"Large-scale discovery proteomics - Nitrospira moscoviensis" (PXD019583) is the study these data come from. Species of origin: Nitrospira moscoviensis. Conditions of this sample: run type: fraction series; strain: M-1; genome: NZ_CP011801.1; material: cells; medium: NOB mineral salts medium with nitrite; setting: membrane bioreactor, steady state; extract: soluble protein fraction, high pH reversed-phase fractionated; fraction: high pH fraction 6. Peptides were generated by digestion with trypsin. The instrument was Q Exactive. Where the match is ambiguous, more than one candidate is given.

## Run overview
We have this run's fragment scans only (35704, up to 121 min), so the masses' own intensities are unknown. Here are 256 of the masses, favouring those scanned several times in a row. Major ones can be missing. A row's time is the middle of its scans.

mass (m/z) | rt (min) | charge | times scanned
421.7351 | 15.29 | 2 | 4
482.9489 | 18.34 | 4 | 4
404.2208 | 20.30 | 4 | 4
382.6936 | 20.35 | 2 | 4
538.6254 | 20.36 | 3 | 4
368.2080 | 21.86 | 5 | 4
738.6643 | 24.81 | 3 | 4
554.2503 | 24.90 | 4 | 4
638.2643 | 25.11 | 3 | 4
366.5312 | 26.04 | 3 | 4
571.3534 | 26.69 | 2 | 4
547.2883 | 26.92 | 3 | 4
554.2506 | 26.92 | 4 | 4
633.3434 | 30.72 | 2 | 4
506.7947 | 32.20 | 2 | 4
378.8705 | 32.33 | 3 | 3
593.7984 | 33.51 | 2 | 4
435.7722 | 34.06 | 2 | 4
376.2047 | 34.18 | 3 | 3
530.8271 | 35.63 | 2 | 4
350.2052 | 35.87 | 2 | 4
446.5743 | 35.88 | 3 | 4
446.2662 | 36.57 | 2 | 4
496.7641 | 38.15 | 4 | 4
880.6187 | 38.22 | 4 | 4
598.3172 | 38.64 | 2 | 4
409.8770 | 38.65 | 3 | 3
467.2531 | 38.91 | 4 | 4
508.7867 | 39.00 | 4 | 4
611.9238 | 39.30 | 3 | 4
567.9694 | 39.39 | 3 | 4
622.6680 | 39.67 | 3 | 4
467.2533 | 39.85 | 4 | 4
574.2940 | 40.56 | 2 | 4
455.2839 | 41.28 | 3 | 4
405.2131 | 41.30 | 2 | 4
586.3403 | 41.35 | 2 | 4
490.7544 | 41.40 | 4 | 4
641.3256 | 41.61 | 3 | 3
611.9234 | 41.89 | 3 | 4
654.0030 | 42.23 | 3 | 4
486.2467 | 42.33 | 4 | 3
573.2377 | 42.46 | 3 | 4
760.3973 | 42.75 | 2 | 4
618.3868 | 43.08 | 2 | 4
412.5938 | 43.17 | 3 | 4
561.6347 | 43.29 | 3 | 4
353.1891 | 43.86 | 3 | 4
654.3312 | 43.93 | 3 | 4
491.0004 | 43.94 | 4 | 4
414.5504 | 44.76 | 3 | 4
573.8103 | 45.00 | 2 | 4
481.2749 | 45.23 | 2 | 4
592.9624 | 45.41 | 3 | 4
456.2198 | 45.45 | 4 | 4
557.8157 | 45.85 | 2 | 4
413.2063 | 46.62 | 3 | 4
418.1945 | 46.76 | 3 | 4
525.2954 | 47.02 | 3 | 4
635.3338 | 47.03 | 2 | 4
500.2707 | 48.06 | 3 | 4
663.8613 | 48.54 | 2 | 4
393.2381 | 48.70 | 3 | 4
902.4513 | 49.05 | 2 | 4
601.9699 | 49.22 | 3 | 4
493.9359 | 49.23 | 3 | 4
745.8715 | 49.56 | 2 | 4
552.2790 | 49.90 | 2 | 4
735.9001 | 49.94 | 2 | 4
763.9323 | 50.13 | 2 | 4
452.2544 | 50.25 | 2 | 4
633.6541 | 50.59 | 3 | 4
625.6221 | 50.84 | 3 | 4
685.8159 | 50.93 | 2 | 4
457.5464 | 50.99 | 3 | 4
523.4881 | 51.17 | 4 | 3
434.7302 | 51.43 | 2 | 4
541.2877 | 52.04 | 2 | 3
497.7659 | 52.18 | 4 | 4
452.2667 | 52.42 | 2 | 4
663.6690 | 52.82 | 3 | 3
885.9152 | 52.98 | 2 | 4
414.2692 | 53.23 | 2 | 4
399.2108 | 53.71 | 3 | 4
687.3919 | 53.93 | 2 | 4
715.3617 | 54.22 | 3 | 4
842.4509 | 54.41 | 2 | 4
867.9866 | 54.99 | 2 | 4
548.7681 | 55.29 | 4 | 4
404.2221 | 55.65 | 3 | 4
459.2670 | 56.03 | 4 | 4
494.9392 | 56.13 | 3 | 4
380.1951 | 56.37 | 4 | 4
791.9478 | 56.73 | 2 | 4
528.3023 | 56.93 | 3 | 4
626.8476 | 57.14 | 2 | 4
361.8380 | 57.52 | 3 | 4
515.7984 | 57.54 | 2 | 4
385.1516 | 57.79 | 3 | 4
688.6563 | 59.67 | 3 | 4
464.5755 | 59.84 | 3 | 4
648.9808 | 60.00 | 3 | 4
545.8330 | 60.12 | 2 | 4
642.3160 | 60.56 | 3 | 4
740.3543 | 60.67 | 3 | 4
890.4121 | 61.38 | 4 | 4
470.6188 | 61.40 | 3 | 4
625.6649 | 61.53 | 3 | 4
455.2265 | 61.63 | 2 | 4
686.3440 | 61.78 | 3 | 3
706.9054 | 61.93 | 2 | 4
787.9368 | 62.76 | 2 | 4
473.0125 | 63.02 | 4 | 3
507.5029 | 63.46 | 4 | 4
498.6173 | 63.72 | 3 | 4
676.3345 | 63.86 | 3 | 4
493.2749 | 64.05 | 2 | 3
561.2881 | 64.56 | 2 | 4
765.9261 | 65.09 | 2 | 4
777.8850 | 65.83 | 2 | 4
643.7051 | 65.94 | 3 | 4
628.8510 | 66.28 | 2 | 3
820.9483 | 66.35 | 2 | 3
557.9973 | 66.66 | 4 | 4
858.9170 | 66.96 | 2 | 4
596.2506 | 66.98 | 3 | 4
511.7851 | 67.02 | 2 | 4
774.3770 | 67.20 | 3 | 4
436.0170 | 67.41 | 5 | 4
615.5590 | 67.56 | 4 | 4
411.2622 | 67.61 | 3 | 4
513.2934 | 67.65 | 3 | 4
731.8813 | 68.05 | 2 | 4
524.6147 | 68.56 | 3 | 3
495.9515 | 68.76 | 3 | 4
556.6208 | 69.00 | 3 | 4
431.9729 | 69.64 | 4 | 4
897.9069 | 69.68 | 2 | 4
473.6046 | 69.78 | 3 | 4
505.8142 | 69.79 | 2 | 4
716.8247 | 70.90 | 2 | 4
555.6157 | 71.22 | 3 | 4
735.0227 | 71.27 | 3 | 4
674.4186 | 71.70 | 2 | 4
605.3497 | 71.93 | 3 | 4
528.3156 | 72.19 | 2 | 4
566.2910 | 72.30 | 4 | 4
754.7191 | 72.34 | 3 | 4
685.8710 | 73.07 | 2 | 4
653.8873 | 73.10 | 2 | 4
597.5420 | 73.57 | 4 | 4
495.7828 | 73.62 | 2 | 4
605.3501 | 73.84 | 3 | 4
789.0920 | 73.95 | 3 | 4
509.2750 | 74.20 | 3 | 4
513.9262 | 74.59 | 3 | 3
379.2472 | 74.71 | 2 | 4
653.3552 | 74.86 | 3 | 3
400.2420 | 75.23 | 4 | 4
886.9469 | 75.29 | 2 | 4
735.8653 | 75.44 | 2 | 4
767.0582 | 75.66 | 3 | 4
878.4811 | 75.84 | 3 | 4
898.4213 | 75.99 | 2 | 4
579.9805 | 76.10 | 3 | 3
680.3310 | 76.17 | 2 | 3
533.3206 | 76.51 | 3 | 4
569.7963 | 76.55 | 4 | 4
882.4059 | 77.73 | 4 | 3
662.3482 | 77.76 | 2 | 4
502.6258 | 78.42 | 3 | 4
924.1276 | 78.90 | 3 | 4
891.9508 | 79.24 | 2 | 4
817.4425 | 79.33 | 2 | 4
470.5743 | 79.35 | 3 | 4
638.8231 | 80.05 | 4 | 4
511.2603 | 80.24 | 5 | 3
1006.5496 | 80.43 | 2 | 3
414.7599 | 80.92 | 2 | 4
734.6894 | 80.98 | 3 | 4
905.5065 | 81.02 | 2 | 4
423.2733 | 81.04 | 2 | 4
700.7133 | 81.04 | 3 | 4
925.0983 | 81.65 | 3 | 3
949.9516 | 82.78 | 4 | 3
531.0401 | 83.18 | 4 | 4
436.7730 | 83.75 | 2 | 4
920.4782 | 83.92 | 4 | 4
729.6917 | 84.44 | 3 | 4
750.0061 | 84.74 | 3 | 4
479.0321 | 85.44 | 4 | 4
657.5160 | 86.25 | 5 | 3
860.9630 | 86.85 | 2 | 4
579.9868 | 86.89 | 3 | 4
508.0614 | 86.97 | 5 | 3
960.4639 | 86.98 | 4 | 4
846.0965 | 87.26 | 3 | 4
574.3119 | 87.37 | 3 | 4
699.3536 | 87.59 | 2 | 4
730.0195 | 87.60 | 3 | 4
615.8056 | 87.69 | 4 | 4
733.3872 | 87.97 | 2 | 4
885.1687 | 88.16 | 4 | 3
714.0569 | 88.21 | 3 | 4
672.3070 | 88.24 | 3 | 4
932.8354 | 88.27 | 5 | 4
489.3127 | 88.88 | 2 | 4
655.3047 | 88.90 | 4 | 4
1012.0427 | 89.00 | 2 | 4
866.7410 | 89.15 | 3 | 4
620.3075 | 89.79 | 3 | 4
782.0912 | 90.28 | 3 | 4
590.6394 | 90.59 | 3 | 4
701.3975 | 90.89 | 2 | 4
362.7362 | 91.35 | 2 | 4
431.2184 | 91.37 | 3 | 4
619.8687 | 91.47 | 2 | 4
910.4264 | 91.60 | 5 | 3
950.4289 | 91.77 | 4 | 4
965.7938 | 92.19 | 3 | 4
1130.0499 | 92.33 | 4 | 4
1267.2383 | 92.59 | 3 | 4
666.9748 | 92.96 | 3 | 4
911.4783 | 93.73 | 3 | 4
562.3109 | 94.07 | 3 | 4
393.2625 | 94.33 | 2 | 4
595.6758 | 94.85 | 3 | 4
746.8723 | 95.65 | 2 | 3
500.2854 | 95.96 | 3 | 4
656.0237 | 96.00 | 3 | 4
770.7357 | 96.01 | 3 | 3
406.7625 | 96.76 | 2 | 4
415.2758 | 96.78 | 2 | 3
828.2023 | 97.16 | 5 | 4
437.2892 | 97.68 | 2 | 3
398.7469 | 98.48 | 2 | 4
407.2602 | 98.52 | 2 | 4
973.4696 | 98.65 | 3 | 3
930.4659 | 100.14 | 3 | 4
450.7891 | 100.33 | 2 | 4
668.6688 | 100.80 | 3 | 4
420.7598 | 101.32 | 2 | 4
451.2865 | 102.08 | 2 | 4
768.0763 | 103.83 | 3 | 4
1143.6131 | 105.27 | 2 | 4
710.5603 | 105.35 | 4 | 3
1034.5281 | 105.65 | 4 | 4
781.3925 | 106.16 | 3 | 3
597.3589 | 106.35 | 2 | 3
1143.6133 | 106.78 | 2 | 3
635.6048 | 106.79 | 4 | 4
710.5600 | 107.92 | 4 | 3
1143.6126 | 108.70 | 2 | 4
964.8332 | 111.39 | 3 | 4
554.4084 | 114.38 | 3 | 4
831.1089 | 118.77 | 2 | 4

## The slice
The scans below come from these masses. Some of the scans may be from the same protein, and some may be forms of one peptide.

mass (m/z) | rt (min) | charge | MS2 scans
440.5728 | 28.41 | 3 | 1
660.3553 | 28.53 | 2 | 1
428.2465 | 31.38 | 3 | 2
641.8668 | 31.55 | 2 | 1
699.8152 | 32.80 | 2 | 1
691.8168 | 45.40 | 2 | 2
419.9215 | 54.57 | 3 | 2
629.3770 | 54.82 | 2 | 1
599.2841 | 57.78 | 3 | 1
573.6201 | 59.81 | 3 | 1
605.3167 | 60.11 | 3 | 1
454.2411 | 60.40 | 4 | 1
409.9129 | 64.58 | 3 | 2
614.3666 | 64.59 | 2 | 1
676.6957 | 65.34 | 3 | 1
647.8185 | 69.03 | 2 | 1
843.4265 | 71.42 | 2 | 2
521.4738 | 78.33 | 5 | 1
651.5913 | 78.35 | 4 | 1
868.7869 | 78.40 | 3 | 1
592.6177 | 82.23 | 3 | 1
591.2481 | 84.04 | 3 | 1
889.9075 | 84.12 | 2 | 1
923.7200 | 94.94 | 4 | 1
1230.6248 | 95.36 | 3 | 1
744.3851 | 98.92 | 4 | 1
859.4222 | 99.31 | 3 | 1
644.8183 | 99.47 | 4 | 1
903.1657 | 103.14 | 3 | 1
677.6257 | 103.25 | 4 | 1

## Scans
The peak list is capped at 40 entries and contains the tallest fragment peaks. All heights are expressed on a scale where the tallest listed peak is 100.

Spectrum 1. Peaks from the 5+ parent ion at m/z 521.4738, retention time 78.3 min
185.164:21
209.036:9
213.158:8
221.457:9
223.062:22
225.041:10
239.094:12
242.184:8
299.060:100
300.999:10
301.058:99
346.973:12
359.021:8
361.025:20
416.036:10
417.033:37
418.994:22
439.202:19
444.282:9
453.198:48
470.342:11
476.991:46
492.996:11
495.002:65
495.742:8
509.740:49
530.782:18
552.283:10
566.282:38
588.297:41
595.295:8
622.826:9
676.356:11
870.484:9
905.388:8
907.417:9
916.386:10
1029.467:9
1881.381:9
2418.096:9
Matched peaks:
242.184: y2-H2O
453.198: b8^2+
509.740: b9^2+
530.782: y9^2+
566.282: b10^2+
588.297: y10^2+
622.826: b11^2+
905.388: b8
Candidate: LMHGEEAHLLLALDDEERASLLK [90%]

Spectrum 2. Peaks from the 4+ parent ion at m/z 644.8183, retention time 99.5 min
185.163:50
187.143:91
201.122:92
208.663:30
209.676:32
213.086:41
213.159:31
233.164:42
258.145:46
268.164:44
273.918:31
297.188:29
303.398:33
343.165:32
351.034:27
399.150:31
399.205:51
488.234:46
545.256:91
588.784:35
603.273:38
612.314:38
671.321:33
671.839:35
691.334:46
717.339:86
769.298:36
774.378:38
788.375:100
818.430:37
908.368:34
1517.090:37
Matched peaks:
258.145: y2-H2O
268.164: b3
399.150: internal GPDE
399.205: b4
488.234: y4
545.256: y5
717.339: y7
774.378: b15^2+
788.375: y8
Candidate: PGLMSADEIFSKAEAAAVAATGPDEK [90%]

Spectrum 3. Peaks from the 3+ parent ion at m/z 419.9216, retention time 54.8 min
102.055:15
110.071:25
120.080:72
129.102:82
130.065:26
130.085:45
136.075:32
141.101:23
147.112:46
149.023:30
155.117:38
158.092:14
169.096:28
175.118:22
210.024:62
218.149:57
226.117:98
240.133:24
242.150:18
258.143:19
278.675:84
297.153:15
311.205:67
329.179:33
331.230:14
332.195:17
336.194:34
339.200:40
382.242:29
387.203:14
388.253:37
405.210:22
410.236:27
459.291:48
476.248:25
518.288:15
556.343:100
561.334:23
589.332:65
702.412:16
Matched peaks:
102.055: Imm-E
120.080: Imm-F
129.102: y1-H2O
130.085: y1-NH3
141.101: internal PA-CO
147.112: y1
169.096: internal PA
218.149: y2
226.117: internal PAG
240.133: b2-H2O
242.150: internal AGI
258.143: b2
278.675: y6^2+
331.230: y3
332.195: internal FLA
339.200: internal LPAG
387.203: b3-H2O
388.253: y4
405.210: b3
410.236: internal PAGIA
459.291: y5
518.288: b4
556.343: y6
561.334: a5
589.332: b5
702.412: b6
Candidate: KEFLALPAGIAK [99%]

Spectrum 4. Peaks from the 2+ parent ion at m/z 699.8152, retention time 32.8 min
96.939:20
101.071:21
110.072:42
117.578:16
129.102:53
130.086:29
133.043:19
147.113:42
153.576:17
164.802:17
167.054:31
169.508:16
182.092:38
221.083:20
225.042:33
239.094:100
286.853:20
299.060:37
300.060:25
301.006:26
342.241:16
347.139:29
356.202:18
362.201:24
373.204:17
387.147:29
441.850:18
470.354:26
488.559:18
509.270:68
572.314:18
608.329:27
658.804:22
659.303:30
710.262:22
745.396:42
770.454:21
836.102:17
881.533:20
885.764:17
Matched peaks:
101.071: a1
110.072: Imm-H
129.102: y1-H2O
130.086: y1-NH3
133.043: Imm-C(cam)
147.113: y1
182.092: b2-H2O
347.139: b3
362.201: y4
373.204: y7^2+
387.147: b6-H2O^2+
509.270: y5
608.329: y6
745.396: y7
Candidate: QAM[Oxidation]C[Carbamidomethyl]FHVFGGTK [99%]

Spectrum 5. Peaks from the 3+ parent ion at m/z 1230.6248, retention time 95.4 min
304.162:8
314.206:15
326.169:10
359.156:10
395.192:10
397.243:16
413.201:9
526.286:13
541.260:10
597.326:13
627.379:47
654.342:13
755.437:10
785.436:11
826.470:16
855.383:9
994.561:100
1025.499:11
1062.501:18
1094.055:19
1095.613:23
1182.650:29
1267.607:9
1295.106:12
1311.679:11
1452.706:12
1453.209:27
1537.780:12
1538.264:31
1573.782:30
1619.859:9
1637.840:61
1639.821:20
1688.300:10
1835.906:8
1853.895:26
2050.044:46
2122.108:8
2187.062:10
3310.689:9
Matched peaks:
304.162: y2
314.206: b3
359.156: internal TQE
397.243: b4-H2O
413.201: internal PVSE
526.286: b5-H2O
597.326: b6-H2O
627.379: y5
654.342: b7-H2O
755.437: y6
785.436: b8
826.470: y7
994.561: y9
1094.055: y20^2+
1095.613: y10
1182.650: y11
1295.106: y23^2+
1311.679: y12
1452.706: y26^2+
1453.209: y26^2+ isotope
1537.780: y28^2+
1619.859: y15-H2O
1637.840: y15
1639.821: b15
1688.300: y31^2+
1835.906: y17-H2O
1853.895: y17
2050.044: y19
2187.062: y20
Candidate: SLLTEAGITTLTWDHPVSEPTQESTPAAQPLIER at M+1 [90%]

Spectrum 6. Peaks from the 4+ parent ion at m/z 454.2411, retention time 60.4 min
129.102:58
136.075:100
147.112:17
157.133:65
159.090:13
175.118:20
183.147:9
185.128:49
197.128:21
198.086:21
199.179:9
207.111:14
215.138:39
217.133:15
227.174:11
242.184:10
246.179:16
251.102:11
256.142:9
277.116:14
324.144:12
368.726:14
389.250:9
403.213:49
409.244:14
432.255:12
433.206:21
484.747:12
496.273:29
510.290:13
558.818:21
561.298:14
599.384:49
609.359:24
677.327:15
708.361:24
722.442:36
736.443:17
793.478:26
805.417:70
Matched peaks:
129.102: y1-H2O
136.075: Imm-Y
147.112: y1
242.184: b2
389.250: b3
403.213: y6^2+
432.255: y3
484.747: y7^2+
496.273: b9-H2O^2+
561.298: y4
708.361: y5
805.417: y6
Candidate: IKFEIGSAYPFEERK [99%]

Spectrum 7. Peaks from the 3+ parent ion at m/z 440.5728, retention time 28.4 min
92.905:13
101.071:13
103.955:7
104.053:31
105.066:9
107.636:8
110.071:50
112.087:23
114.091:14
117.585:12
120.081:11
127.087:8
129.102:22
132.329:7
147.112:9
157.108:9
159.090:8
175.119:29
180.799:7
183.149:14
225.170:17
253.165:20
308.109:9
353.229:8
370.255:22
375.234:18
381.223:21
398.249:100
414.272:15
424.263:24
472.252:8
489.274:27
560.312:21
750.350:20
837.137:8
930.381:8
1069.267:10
Matched peaks:
101.071: Imm-Q
104.053: Imm-M
112.087: Imm-R-NH3
157.108: y1-H2O
175.119: y1
375.234: y3
414.272: b4
472.252: y4-NH3
489.274: y4
560.312: y5
Candidate: KVSVMSQANSLR [90%]

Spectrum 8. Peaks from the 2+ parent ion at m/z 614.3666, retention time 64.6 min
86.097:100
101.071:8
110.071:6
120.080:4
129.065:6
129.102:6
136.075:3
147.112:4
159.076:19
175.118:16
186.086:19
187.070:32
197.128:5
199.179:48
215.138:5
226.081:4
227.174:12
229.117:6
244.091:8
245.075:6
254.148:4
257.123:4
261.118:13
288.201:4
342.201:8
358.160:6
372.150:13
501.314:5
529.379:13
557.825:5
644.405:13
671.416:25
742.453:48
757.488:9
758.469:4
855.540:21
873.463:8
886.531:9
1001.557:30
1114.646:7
Matched peaks:
86.097: Imm-L/I
129.102: y1-H2O
147.112: y1
199.179: a2
227.174: b2
229.117: internal LD
245.075: internal DE
342.201: b3
358.160: internal LDE
529.379: y4
557.825: y9^2+
644.405: y5
757.488: y6
886.531: y7
1001.557: y8
1114.646: y9
Candidate: ILDELDLLRK [99%]

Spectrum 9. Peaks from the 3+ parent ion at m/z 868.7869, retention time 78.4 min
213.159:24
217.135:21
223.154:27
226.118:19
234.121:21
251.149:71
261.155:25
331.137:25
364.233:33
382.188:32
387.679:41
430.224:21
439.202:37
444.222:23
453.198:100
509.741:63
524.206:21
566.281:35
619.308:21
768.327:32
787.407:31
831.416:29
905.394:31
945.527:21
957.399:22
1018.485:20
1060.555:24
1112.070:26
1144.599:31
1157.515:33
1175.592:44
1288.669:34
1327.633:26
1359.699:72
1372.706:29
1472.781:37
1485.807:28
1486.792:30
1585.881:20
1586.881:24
Matched peaks:
217.135: a2
223.154: internal HL-CO
251.149: internal HL
364.233: internal HLL
382.188: b3
439.202: b4
453.198: b8^2+
509.741: b9^2+
566.281: b10^2+
768.327: b7
905.394: b8
945.527: y8
1018.485: b9
1060.555: y9
1175.592: y10
1288.669: y11
1359.699: y12
1472.781: y13
1585.881: y14
1586.881: y14 isotope
Candidate: LMHGEEAHLLLALDDEERASLLK at M+1 [85%]

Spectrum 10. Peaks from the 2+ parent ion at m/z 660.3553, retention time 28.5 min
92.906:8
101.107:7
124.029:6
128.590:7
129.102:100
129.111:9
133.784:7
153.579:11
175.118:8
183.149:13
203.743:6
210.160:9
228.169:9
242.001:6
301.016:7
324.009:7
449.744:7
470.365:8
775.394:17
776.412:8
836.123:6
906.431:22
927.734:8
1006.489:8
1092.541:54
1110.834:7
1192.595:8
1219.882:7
Matched peaks:
101.107: a1
175.118: y1
210.160: b2-H2O
228.169: b2
775.394: y7
906.431: y8
1092.541: y10
Candidate: KVSVMSQANSLR [90%]

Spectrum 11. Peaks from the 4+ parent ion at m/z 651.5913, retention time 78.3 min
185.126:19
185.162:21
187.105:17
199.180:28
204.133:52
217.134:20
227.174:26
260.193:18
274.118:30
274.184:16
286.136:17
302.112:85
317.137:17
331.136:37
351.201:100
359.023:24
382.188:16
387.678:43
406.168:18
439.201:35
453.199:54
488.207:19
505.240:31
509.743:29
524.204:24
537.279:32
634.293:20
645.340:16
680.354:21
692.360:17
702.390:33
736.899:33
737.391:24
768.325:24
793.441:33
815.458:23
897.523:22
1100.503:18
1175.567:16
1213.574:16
Matched peaks:
217.134: a2
260.193: y2
382.188: b3
439.201: b4
453.199: b8^2+
509.743: b9^2+
680.354: y12^2+
736.899: y13^2+
768.325: b7
793.441: y14^2+
1175.567: y10
Candidate: LMHGEEAHLLLALDDEERASLLK [90%]

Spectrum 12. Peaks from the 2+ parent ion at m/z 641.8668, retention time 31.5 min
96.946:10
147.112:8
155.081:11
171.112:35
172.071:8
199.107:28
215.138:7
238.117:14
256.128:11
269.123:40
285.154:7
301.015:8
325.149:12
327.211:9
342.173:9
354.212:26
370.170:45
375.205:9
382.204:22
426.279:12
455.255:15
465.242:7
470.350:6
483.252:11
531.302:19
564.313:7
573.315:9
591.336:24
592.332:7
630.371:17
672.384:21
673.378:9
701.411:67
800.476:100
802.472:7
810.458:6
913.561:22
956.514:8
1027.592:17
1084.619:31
Matched peaks:
147.112: y1
155.081: internal PG
171.112: a2
172.071: internal GN
199.107: b2
238.117: b3-H2O
256.128: b3
269.123: internal PGN
285.154: internal GNI
327.211: internal AVR
342.173: a4
370.170: b4
375.205: y3
382.204: internal PGNI
426.279: internal VAVR
455.255: a5
465.242: b5-H2O
483.252: b5
531.302: y4
564.313: b6-H2O
591.336: y11^2+
630.371: y5
701.411: y6
800.476: y7
913.561: y8
1027.592: y9
1084.619: y10
Candidate: TPGNIVAVRPMK [99%]

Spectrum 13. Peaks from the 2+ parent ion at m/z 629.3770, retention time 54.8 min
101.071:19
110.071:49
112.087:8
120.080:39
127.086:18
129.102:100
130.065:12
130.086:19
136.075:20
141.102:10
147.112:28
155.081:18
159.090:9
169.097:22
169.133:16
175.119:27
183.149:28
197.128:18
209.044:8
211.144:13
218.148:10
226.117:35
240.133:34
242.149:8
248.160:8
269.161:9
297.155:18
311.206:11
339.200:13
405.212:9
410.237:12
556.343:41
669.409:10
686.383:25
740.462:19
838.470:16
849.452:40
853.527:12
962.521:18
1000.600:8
The same neutral mass as scan 3, at another charge and at about the same time. The peaks in common include scan 3's b3, y1, y2 and y6.
Matched peaks:
120.080: Imm-F
129.102: y1-H2O
130.086: y1-NH3
147.112: y1
218.148: y2
226.117: internal PAG
240.133: b2-H2O
242.149: internal AGI
339.200: internal LPAG
405.212: b3
410.237: internal PAGIA
556.343: y6
740.462: y8
Candidate: KEFLALPAGIAK [99%]

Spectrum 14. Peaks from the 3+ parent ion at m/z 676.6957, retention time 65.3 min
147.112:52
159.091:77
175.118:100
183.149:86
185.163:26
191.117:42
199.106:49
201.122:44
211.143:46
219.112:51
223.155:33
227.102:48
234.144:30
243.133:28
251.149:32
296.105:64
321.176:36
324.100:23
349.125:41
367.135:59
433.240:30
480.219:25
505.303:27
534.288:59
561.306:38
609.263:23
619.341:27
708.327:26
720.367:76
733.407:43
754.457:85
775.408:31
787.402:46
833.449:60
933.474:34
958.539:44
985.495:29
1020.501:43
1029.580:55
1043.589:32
Matched peaks:
147.112: y1
159.091: Imm-W
433.240: y5
534.288: y6
561.306: b5
720.367: y7
787.402: b7
833.449: y8
985.495: b9
1043.589: y10
Candidate: KTTVMPEPTPILWTTGAGK [90%]

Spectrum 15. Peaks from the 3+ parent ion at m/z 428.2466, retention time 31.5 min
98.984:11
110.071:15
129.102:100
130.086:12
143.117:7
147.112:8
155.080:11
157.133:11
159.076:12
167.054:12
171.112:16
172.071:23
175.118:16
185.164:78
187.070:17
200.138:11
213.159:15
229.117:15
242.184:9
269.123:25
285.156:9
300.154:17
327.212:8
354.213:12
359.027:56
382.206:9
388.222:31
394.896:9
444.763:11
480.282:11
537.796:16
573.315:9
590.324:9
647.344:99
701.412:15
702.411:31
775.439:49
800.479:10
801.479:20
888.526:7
The same neutral mass as scan 12, in a different charge state and at about the same time. Recurring here: that scan's y1, y6 and y7.
Matched peaks:
129.102: y1-H2O
130.086: y1-NH3
147.112: y1
171.112: a2
701.412: y6
800.479: y7
Candidate: TPGNIVAVRPMK [90%]

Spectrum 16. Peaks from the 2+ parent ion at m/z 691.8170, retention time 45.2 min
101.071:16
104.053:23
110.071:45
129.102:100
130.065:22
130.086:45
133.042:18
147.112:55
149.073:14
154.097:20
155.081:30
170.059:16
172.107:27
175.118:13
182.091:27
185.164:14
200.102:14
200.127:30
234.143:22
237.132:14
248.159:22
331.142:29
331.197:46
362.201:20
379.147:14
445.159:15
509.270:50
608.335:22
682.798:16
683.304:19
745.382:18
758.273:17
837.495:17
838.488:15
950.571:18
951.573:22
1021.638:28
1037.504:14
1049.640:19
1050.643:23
Compared with scan 4, this peptide measures about 16.00 Da lighter. Recurring here: scan 4's y1, y4, y5 and y6. Moved by the same mass: scan 4's b3 to 331.142.
Matched peaks:
101.071: a1
104.053: Imm-M
110.071: Imm-H
129.102: y1-H2O
130.086: y1-NH3
133.042: Imm-C(cam)
147.112: y1
172.107: a2
182.091: b2-H2O
200.102: b2
237.132: internal HV
248.159: y2
331.142: b3
362.201: y4
379.147: b6-H2O^2+
509.270: y5
608.335: y6
683.304: parent-NH3^2+
758.273: b6-NH3
Candidate: QAMC[Carbamidomethyl]FHVFGGTK [99%]

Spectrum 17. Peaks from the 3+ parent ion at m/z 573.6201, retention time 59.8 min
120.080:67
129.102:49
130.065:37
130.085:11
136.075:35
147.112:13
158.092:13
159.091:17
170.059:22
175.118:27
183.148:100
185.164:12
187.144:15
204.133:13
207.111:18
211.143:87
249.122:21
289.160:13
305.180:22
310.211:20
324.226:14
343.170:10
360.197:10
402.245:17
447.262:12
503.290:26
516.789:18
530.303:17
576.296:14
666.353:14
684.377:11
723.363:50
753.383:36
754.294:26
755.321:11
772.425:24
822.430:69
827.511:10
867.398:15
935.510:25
Matched peaks:
136.075: Imm-Y
158.092: y1-NH3
175.118: y1
289.160: y3
402.245: y4
503.290: y5
666.353: y6
753.383: y7
867.398: b8
Candidate: LMAHDADIVSYTIGGR [99%]
Probably co-isolated: LPIVFEAATGK (2+), giving y1 147.112, y2 204.133, b2 211.143, y3 305.180, b3 324.226, y6 576.296, y7 723.363, y8 822.430, y9 935.510

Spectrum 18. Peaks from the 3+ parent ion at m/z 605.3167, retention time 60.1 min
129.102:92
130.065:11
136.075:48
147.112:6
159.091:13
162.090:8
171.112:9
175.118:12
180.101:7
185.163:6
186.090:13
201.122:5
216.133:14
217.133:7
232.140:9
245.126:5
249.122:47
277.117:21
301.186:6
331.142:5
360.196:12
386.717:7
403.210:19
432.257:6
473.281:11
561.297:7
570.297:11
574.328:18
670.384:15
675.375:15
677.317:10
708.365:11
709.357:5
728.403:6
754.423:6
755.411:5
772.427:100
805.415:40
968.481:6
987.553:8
The same neutral mass as scan 6, in a different charge state and at about the same time. The peaks in common include scan 6's y1, y3, y4, y5, y6 and y6^2+.
Matched peaks:
129.102: y1-H2O
136.075: Imm-Y
147.112: y1
403.210: y6^2+
432.257: y3
561.297: y4
670.384: b6-H2O
708.365: y5
805.415: y6
968.481: y7
Candidate: IKFEIGSAYPFEERK [90%]

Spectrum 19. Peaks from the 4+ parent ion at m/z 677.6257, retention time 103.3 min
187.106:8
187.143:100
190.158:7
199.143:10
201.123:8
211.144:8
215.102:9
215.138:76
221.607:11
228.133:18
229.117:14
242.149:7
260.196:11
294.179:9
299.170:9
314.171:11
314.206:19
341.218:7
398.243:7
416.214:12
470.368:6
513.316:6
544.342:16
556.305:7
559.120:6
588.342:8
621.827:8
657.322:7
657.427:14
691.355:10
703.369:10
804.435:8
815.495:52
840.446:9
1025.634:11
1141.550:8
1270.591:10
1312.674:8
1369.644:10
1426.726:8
Matched peaks:
187.106: internal VD-CO
187.143: a2
199.143: internal VV
211.144: internal PI
215.102: internal VD
215.138: b2
242.149: internal LQ
260.196: y2
299.170: internal NAI
314.171: internal VVD
314.206: b3
513.316: y10^2+
544.342: y5
657.427: y6
815.495: y8
1025.634: y10
1312.674: b12
Candidate: TLVVDDAEIREALQEPIGTIVNAIK [90%]

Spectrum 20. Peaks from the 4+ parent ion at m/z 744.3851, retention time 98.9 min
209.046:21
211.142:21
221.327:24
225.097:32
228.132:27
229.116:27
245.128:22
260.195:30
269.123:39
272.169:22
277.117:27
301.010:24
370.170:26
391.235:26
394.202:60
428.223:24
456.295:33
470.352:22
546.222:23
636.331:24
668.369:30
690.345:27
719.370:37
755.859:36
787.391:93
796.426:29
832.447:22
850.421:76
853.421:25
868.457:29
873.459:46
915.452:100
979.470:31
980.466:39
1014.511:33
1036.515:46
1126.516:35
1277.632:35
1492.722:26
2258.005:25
Matched peaks:
228.132: a3
260.195: y2
269.123: internal PGN
370.170: b4
391.235: y3
636.331: b7-NH3
719.370: y6
1126.516: y9
Candidate: TPGNIVAVRPMKEGVIADFEMAEQMLK [90%]

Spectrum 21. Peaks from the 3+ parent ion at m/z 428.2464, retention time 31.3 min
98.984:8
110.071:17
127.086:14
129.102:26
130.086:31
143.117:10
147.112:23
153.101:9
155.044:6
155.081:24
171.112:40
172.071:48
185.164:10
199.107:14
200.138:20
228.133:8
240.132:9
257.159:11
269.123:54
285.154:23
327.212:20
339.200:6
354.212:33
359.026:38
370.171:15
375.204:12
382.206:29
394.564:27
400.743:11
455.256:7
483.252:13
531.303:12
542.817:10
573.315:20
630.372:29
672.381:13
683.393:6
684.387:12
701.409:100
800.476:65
The same precursor as scan 15 and at about the same time. Shared peaks include that scan's y1, y6 and y7.
Matched peaks:
127.086: internal PG-CO
129.102: y1-H2O
130.086: y1-NH3
147.112: y1
155.081: internal PG
171.112: a2
172.071: internal GN
199.107: b2
228.133: a3
269.123: internal PGN
285.154: internal GNI
327.212: internal AVR
370.171: b4
375.204: y3
382.206: internal PGNI
394.564: y11^3+
400.743: y7^2+
455.256: a5
483.252: b5
531.303: y4
542.817: y10^2+
630.372: y5
684.387: y6-NH3
701.409: y6
800.476: y7
Candidate: TPGNIVAVRPMK [99%]

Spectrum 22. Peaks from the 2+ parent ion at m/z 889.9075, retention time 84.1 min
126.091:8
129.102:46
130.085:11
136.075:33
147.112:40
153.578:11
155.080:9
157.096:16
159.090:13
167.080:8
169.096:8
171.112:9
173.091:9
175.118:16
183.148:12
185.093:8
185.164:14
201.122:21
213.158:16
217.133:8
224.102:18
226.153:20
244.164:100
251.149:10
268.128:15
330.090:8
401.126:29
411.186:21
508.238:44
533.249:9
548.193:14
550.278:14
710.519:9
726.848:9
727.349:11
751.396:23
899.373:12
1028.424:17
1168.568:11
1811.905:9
Matched peaks:
129.102: y1-H2O
130.085: y1-NH3
147.112: y1
159.090: Imm-W
226.153: y2-H2O
244.164: y2
330.090: b2
401.126: b3
411.186: internal PPTD
508.238: internal PPPTD
548.193: b4
751.396: y7
899.373: b7
1028.424: b8
Candidate: C[Pyro-carbamidomethyl]WAFLHTEPPPTDPK [75%]

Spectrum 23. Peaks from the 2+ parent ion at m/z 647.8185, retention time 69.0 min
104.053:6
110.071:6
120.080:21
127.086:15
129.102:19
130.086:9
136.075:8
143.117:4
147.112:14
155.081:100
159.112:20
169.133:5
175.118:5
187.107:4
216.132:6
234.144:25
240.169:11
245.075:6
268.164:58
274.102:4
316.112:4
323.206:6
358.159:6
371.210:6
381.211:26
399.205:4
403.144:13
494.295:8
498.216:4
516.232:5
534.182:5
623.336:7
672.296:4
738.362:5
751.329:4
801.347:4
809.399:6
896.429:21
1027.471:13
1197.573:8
Matched peaks:
104.053: Imm-M
120.080: Imm-F
127.086: a2
129.102: y1-H2O
130.086: y1-NH3
147.112: y1
155.081: b2
216.132: y2-H2O
234.144: y2
240.169: a3
245.075: internal DE
268.164: b3
274.102: internal SAD
316.112: internal ADE
358.159: internal DEI
371.210: a4
381.211: y3
399.205: b4
403.144: internal SADE
494.295: y4
623.336: y5
672.296: b7
738.362: y6
801.347: b8
809.399: y7
896.429: y8
1027.471: y9
1197.573: y11
Candidate: PGLMSADEIFSK [99%]

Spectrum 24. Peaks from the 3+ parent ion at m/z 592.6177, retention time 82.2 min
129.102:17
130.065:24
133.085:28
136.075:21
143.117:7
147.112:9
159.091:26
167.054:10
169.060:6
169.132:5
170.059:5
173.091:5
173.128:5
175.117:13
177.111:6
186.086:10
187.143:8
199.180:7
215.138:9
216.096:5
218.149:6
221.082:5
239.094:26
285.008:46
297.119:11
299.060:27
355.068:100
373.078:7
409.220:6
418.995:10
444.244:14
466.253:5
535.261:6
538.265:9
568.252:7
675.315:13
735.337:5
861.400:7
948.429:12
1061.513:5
Matched peaks:
159.091: Imm-W
169.060: b2-H2O
175.117: y1
297.119: b3-H2O
409.220: y3
538.265: y4
675.315: y5
861.400: y6
948.429: y7
1061.513: y8
Candidate: EGQWTLLSWHESFR [99%]

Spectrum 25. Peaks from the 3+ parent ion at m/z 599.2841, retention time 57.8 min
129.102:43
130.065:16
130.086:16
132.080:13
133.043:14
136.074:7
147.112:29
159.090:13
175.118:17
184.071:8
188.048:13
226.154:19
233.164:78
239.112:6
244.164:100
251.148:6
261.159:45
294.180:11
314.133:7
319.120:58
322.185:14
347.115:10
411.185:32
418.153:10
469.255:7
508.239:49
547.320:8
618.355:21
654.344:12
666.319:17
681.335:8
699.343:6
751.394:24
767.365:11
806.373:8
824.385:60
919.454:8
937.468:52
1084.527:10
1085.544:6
Matched peaks:
129.102: y1-H2O
130.086: y1-NH3
133.043: a1
147.112: y1
159.090: Imm-W
226.154: y2-H2O
244.164: y2
314.133: internal PTD
319.120: a2
347.115: b2
411.185: internal PPTD
418.153: b3
469.255: internal AFLH
508.239: internal PPPTD
654.344: y6
681.335: y12-NH3^2+
751.394: y7
Candidate: C[Carbamidomethyl]WAFLHTEPPPTDPK [90%]

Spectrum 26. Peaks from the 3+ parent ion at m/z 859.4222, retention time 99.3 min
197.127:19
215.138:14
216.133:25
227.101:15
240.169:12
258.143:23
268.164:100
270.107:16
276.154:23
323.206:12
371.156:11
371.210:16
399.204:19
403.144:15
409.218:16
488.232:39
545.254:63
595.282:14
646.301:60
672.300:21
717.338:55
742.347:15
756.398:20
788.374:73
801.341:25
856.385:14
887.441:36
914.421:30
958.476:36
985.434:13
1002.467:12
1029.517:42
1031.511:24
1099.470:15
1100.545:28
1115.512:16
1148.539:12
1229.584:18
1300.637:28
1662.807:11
The same neutral mass as scan 2, in a different charge state and at about the same time. Shared peaks include that scan's b3, b4, y4, y5, y7 and y8.
Matched peaks:
216.133: internal SK
240.169: a3
258.143: y2-H2O
268.164: b3
270.107: internal GPD
276.154: y2
371.156: internal TGPD
371.210: a4
399.204: b4
403.144: internal SADE
488.232: y4
545.254: y5
646.301: y6
672.300: b7
717.338: y7
788.374: y8
801.341: b8
887.441: y9
914.421: b9
958.476: y10
1029.517: y11
1100.545: y12
1229.584: y13
1300.637: y14
Candidate: PGLMSADEIFSKAEAAAVAATGPDEK [99%]

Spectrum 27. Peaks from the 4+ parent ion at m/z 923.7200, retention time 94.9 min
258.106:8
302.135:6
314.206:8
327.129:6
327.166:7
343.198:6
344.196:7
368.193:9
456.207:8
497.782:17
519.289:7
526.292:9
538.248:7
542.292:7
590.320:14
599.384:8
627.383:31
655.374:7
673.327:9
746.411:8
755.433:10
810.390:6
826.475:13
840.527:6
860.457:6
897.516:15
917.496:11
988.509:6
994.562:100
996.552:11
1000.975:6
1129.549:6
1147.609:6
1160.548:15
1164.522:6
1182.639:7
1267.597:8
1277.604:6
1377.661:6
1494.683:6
Matched peaks:
258.106: internal QE
302.135: internal TEA
314.206: b3
327.166: internal PTQ
343.198: internal AGIT
368.193: internal PAAQ
456.207: internal EPTQ
497.782: y9^2+
526.292: b5-H2O
627.383: y5
755.433: y6
826.475: y7
897.516: y8
994.562: y9
1182.639: y11
Candidate: SLLTEAGITTLTWDHPVSEPTQESTPAAQPLIER at M+3 [60%]

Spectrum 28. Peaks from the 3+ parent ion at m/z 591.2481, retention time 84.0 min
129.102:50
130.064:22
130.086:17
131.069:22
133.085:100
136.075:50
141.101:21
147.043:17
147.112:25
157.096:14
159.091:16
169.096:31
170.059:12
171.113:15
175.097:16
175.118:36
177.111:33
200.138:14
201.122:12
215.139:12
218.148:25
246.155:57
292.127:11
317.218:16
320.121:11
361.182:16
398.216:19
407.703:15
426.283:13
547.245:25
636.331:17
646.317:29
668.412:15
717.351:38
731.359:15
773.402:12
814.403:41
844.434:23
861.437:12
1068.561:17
Matched peaks: no assignments
Candidate: no reliable match
Some peaks fit a peptide that may have been co-isolated: LFHFIDALPAVADDAR (3+), giving y1 175.118, y2 246.155, y3 361.182, b3 398.216, y5 547.245, y6 646.317, y7 717.351, b6 773.402, y8 814.403, b7 844.434

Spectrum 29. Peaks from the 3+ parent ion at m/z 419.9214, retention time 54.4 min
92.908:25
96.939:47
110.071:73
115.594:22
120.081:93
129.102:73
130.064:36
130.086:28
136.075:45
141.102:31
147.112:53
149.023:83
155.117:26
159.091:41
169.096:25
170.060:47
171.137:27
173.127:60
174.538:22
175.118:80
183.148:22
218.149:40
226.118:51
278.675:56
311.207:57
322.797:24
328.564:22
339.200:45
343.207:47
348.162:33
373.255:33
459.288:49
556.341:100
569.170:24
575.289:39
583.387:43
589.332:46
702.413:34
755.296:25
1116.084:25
The same precursor as scan 3 and at about the same time. Shared peaks include scan 3's b5, b6, y1, y2, y5, y6 and y6^2+.
Matched peaks:
120.081: Imm-F
129.102: y1-H2O
130.086: y1-NH3
147.112: y1
218.149: y2
226.118: internal PAG
278.675: y6^2+
339.200: internal LPAG
459.288: y5
556.341: y6
589.332: b5
702.413: b6
Candidate: KEFLALPAGIAK [90%]

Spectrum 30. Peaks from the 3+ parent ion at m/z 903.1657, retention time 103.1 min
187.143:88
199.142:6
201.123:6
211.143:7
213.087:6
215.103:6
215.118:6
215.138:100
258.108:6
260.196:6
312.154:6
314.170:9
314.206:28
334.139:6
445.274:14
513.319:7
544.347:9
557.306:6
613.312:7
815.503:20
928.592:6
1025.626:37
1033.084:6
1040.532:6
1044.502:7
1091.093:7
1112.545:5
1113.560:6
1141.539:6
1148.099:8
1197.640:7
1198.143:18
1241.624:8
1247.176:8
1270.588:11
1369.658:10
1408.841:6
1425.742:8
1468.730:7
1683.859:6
The same neutral mass as scan 19, in a different charge state and at about the same time. The peaks in common include scan 19's b2, b3, y2, y5, y8, y10 and y10^2+.
Matched peaks:
187.143: a2
199.142: internal VV
211.143: internal PI
215.103: internal VD
215.138: b2
258.108: internal QE
260.196: y2
314.170: internal VVD
314.206: b3
445.274: y4
513.319: y10^2+
544.347: y5
815.503: y8
928.592: y9
1025.626: y10
1033.084: y19^2+
1148.099: y21^2+
1197.640: y22^2+
1198.143: y22^2+ isotope
1241.624: b11
1247.176: y23^2+
1425.742: b13
Candidate: TLVVDDAEIREALQEPIGTIVNAIK [99%]

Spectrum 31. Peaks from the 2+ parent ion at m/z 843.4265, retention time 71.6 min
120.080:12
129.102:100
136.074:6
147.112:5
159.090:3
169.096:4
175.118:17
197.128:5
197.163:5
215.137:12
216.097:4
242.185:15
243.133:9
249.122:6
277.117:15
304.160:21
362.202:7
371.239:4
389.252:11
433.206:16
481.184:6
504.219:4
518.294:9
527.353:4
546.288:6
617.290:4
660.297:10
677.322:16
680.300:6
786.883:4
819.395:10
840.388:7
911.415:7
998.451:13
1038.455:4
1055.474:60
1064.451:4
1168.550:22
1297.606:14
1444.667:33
Compared with scan 18, this peptide measures about 128.09 Da lighter. Moved by the same mass: scan 18's y3 to 304.160 (y2 here), y4 to 433.206 (y3 here), y6 to 677.322 (y5 here), y7 to 840.388 (y6 here).
Matched peaks:
120.080: Imm-F
136.074: Imm-Y
175.118: y1
215.137: internal EI-CO
216.097: internal GSA
242.185: b2
243.133: internal EI
249.122: internal FE-CO
277.117: internal FE
304.160: y2
371.239: b3-H2O
389.252: b3
433.206: y3
518.294: b4
660.297: y5-NH3
677.322: y5
786.883: y13^2+
840.388: y6
911.415: y7
998.451: y8
1038.455: y9-NH3
1055.474: y9
1168.550: y10
1297.606: y11
1444.667: y12
Candidate: IKFEIGSAYPFEER [99%]

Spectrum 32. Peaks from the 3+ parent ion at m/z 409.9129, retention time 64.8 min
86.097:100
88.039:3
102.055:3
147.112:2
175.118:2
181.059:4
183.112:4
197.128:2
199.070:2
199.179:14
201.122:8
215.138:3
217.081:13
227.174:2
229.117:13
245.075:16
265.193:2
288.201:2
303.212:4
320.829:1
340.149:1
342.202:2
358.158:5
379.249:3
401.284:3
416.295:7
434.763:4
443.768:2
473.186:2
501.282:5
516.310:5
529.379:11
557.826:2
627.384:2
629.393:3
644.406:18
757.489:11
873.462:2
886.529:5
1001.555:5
Same neutral mass as scan 8, at another charge and at about the same time. The peaks in common include that scan's b3, y1, y4, y5, y6, y7, y8 and y9^2+.
Matched peaks:
86.097: Imm-L/I
88.039: Imm-D
102.055: Imm-E
147.112: y1
199.179: a2
201.122: internal LD-CO
217.081: internal DE-CO
227.174: b2
229.117: internal LD
245.075: internal DE
265.193: y4^2+
303.212: y2
340.149: internal LDE-H2O
342.202: b3
358.158: internal LDE
379.249: y6^2+
416.295: y3
434.763: y7-H2O^2+
443.768: y7^2+
473.186: internal DELD
501.282: y8^2+
529.379: y4
557.826: y9^2+
627.384: y5-NH3
644.406: y5
757.489: y6
886.529: y7
1001.555: y8
Candidate: ILDELDLLRK [99%]

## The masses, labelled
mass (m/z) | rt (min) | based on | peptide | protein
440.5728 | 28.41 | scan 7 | KVSVMSQANSLR | mreB
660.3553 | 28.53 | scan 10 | KVSVMSQANSLR | mreB
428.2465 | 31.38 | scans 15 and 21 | TPGNIVAVRPMK | mreB
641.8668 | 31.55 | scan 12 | TPGNIVAVRPMK | mreB
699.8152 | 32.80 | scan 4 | QAM[Oxidation]C[Carbamidomethyl]FHVFGGTK | rplN
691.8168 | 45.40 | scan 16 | QAMC[Carbamidomethyl]FHVFGGTK | rplN
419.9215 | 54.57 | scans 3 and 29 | KEFLALPAGIAK | Plasmid stabilization system protein (A0A0K2GB09)
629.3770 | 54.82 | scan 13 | KEFLALPAGIAK | Plasmid stabilization system protein (A0A0K2GB09)
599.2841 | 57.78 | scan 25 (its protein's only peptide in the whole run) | C[Carbamidomethyl]WAFLHTEPPPTDPK | Uncharacterized protein (A0A0K2GIM3) (rests on one peptide)
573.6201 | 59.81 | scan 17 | LMAHDADIVSYTIGGR | SnoaL-like domain-containing protein (A0A0K2GBB4)
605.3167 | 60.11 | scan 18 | IKFEIGSAYPFEERK | mreB
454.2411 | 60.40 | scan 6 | IKFEIGSAYPFEERK | mreB
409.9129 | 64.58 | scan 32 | ILDELDLLRK | mreB
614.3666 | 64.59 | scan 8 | ILDELDLLRK | mreB
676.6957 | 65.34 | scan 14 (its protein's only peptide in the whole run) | KTTVMPEPTPILWTTGAGK | LCCL domain-containing protein (A0A0K2GHQ8) (rests on one peptide)
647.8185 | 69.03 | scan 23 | PGLMSADEIFSK | YokE-like PH domain-containing protein (A0A0K2G9U2)
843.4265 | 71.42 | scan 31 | IKFEIGSAYPFEER | mreB
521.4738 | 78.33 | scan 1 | LMHGEEAHLLLALDDEERASLLK | YokE-like PH domain-containing protein (A0A0K2G9U2)
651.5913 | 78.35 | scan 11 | LMHGEEAHLLLALDDEERASLLK | YokE-like PH domain-containing protein (A0A0K2G9U2)
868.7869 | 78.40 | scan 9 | LMHGEEAHLLLALDDEERASLLK at M+1 | YokE-like PH domain-containing protein (A0A0K2G9U2)
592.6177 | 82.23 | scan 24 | EGQWTLLSWHESFR | SnoaL-like domain-containing protein (A0A0K2GBB4)
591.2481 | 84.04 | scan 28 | unlabelled | -
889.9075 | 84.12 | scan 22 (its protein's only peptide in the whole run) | C[Pyro-carbamidomethyl]WAFLHTEPPPTDPK (uncertain) | Uncharacterized protein (A0A0K2GIM3), if the peptide is right (rests on one peptide)
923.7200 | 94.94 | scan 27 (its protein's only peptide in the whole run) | SLLTEAGITTLTWDHPVSEPTQESTPAAQPLIER at M+3 (uncertain) | Uncharacterized protein (A0A0K2GIM3), if the peptide is right (rests on one peptide)
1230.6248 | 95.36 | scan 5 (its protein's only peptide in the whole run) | SLLTEAGITTLTWDHPVSEPTQESTPAAQPLIER at M+1 | Uncharacterized protein (A0A0K2GIM3) (rests on one peptide)
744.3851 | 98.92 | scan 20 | TPGNIVAVRPMKEGVIADFEMAEQMLK | mreB
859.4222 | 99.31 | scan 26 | PGLMSADEIFSKAEAAAVAATGPDEK | YokE-like PH domain-containing protein (A0A0K2G9U2)
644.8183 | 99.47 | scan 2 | PGLMSADEIFSKAEAAAVAATGPDEK | YokE-like PH domain-containing protein (A0A0K2G9U2)
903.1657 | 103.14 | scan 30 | TLVVDDAEIREALQEPIGTIVNAIK | mreB
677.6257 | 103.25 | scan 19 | TLVVDDAEIREALQEPIGTIVNAIK | mreB

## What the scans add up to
- Scans 1, 2, 9, 11, 23 and 26: 3 peptides of YokE-like PH domain-containing protein (NITMOv2_0928, A0A0K2G9U2). These scans cover residues 2-27 and 125-147 of its 160 residues.
- Scans 5 and 25: 2 peptides of Uncharacterized protein (NITMOv2_4343, A0A0K2GIM3). These scans cover residues 45-59 and 82-115 of its 138 residues. Scans 22 and 27 may belong here too.
- Scans 6, 7, 8, 10, 12, 15, 18, 19, 20, 21, 30, 31 and 32: 7 peptides of Cell shape-determining protein MreB (mreB, A0A0K2G8L5). These scans cover residues 64-90, 215-229, 245-269 and 329-349 of its 349 residues.
- Scans 17 and 24: 2 peptides of SnoaL-like domain-containing protein (NITMOv2_1450, A0A0K2GBB4). These scans cover residues 54-69 and 142-155 of its 292 residues.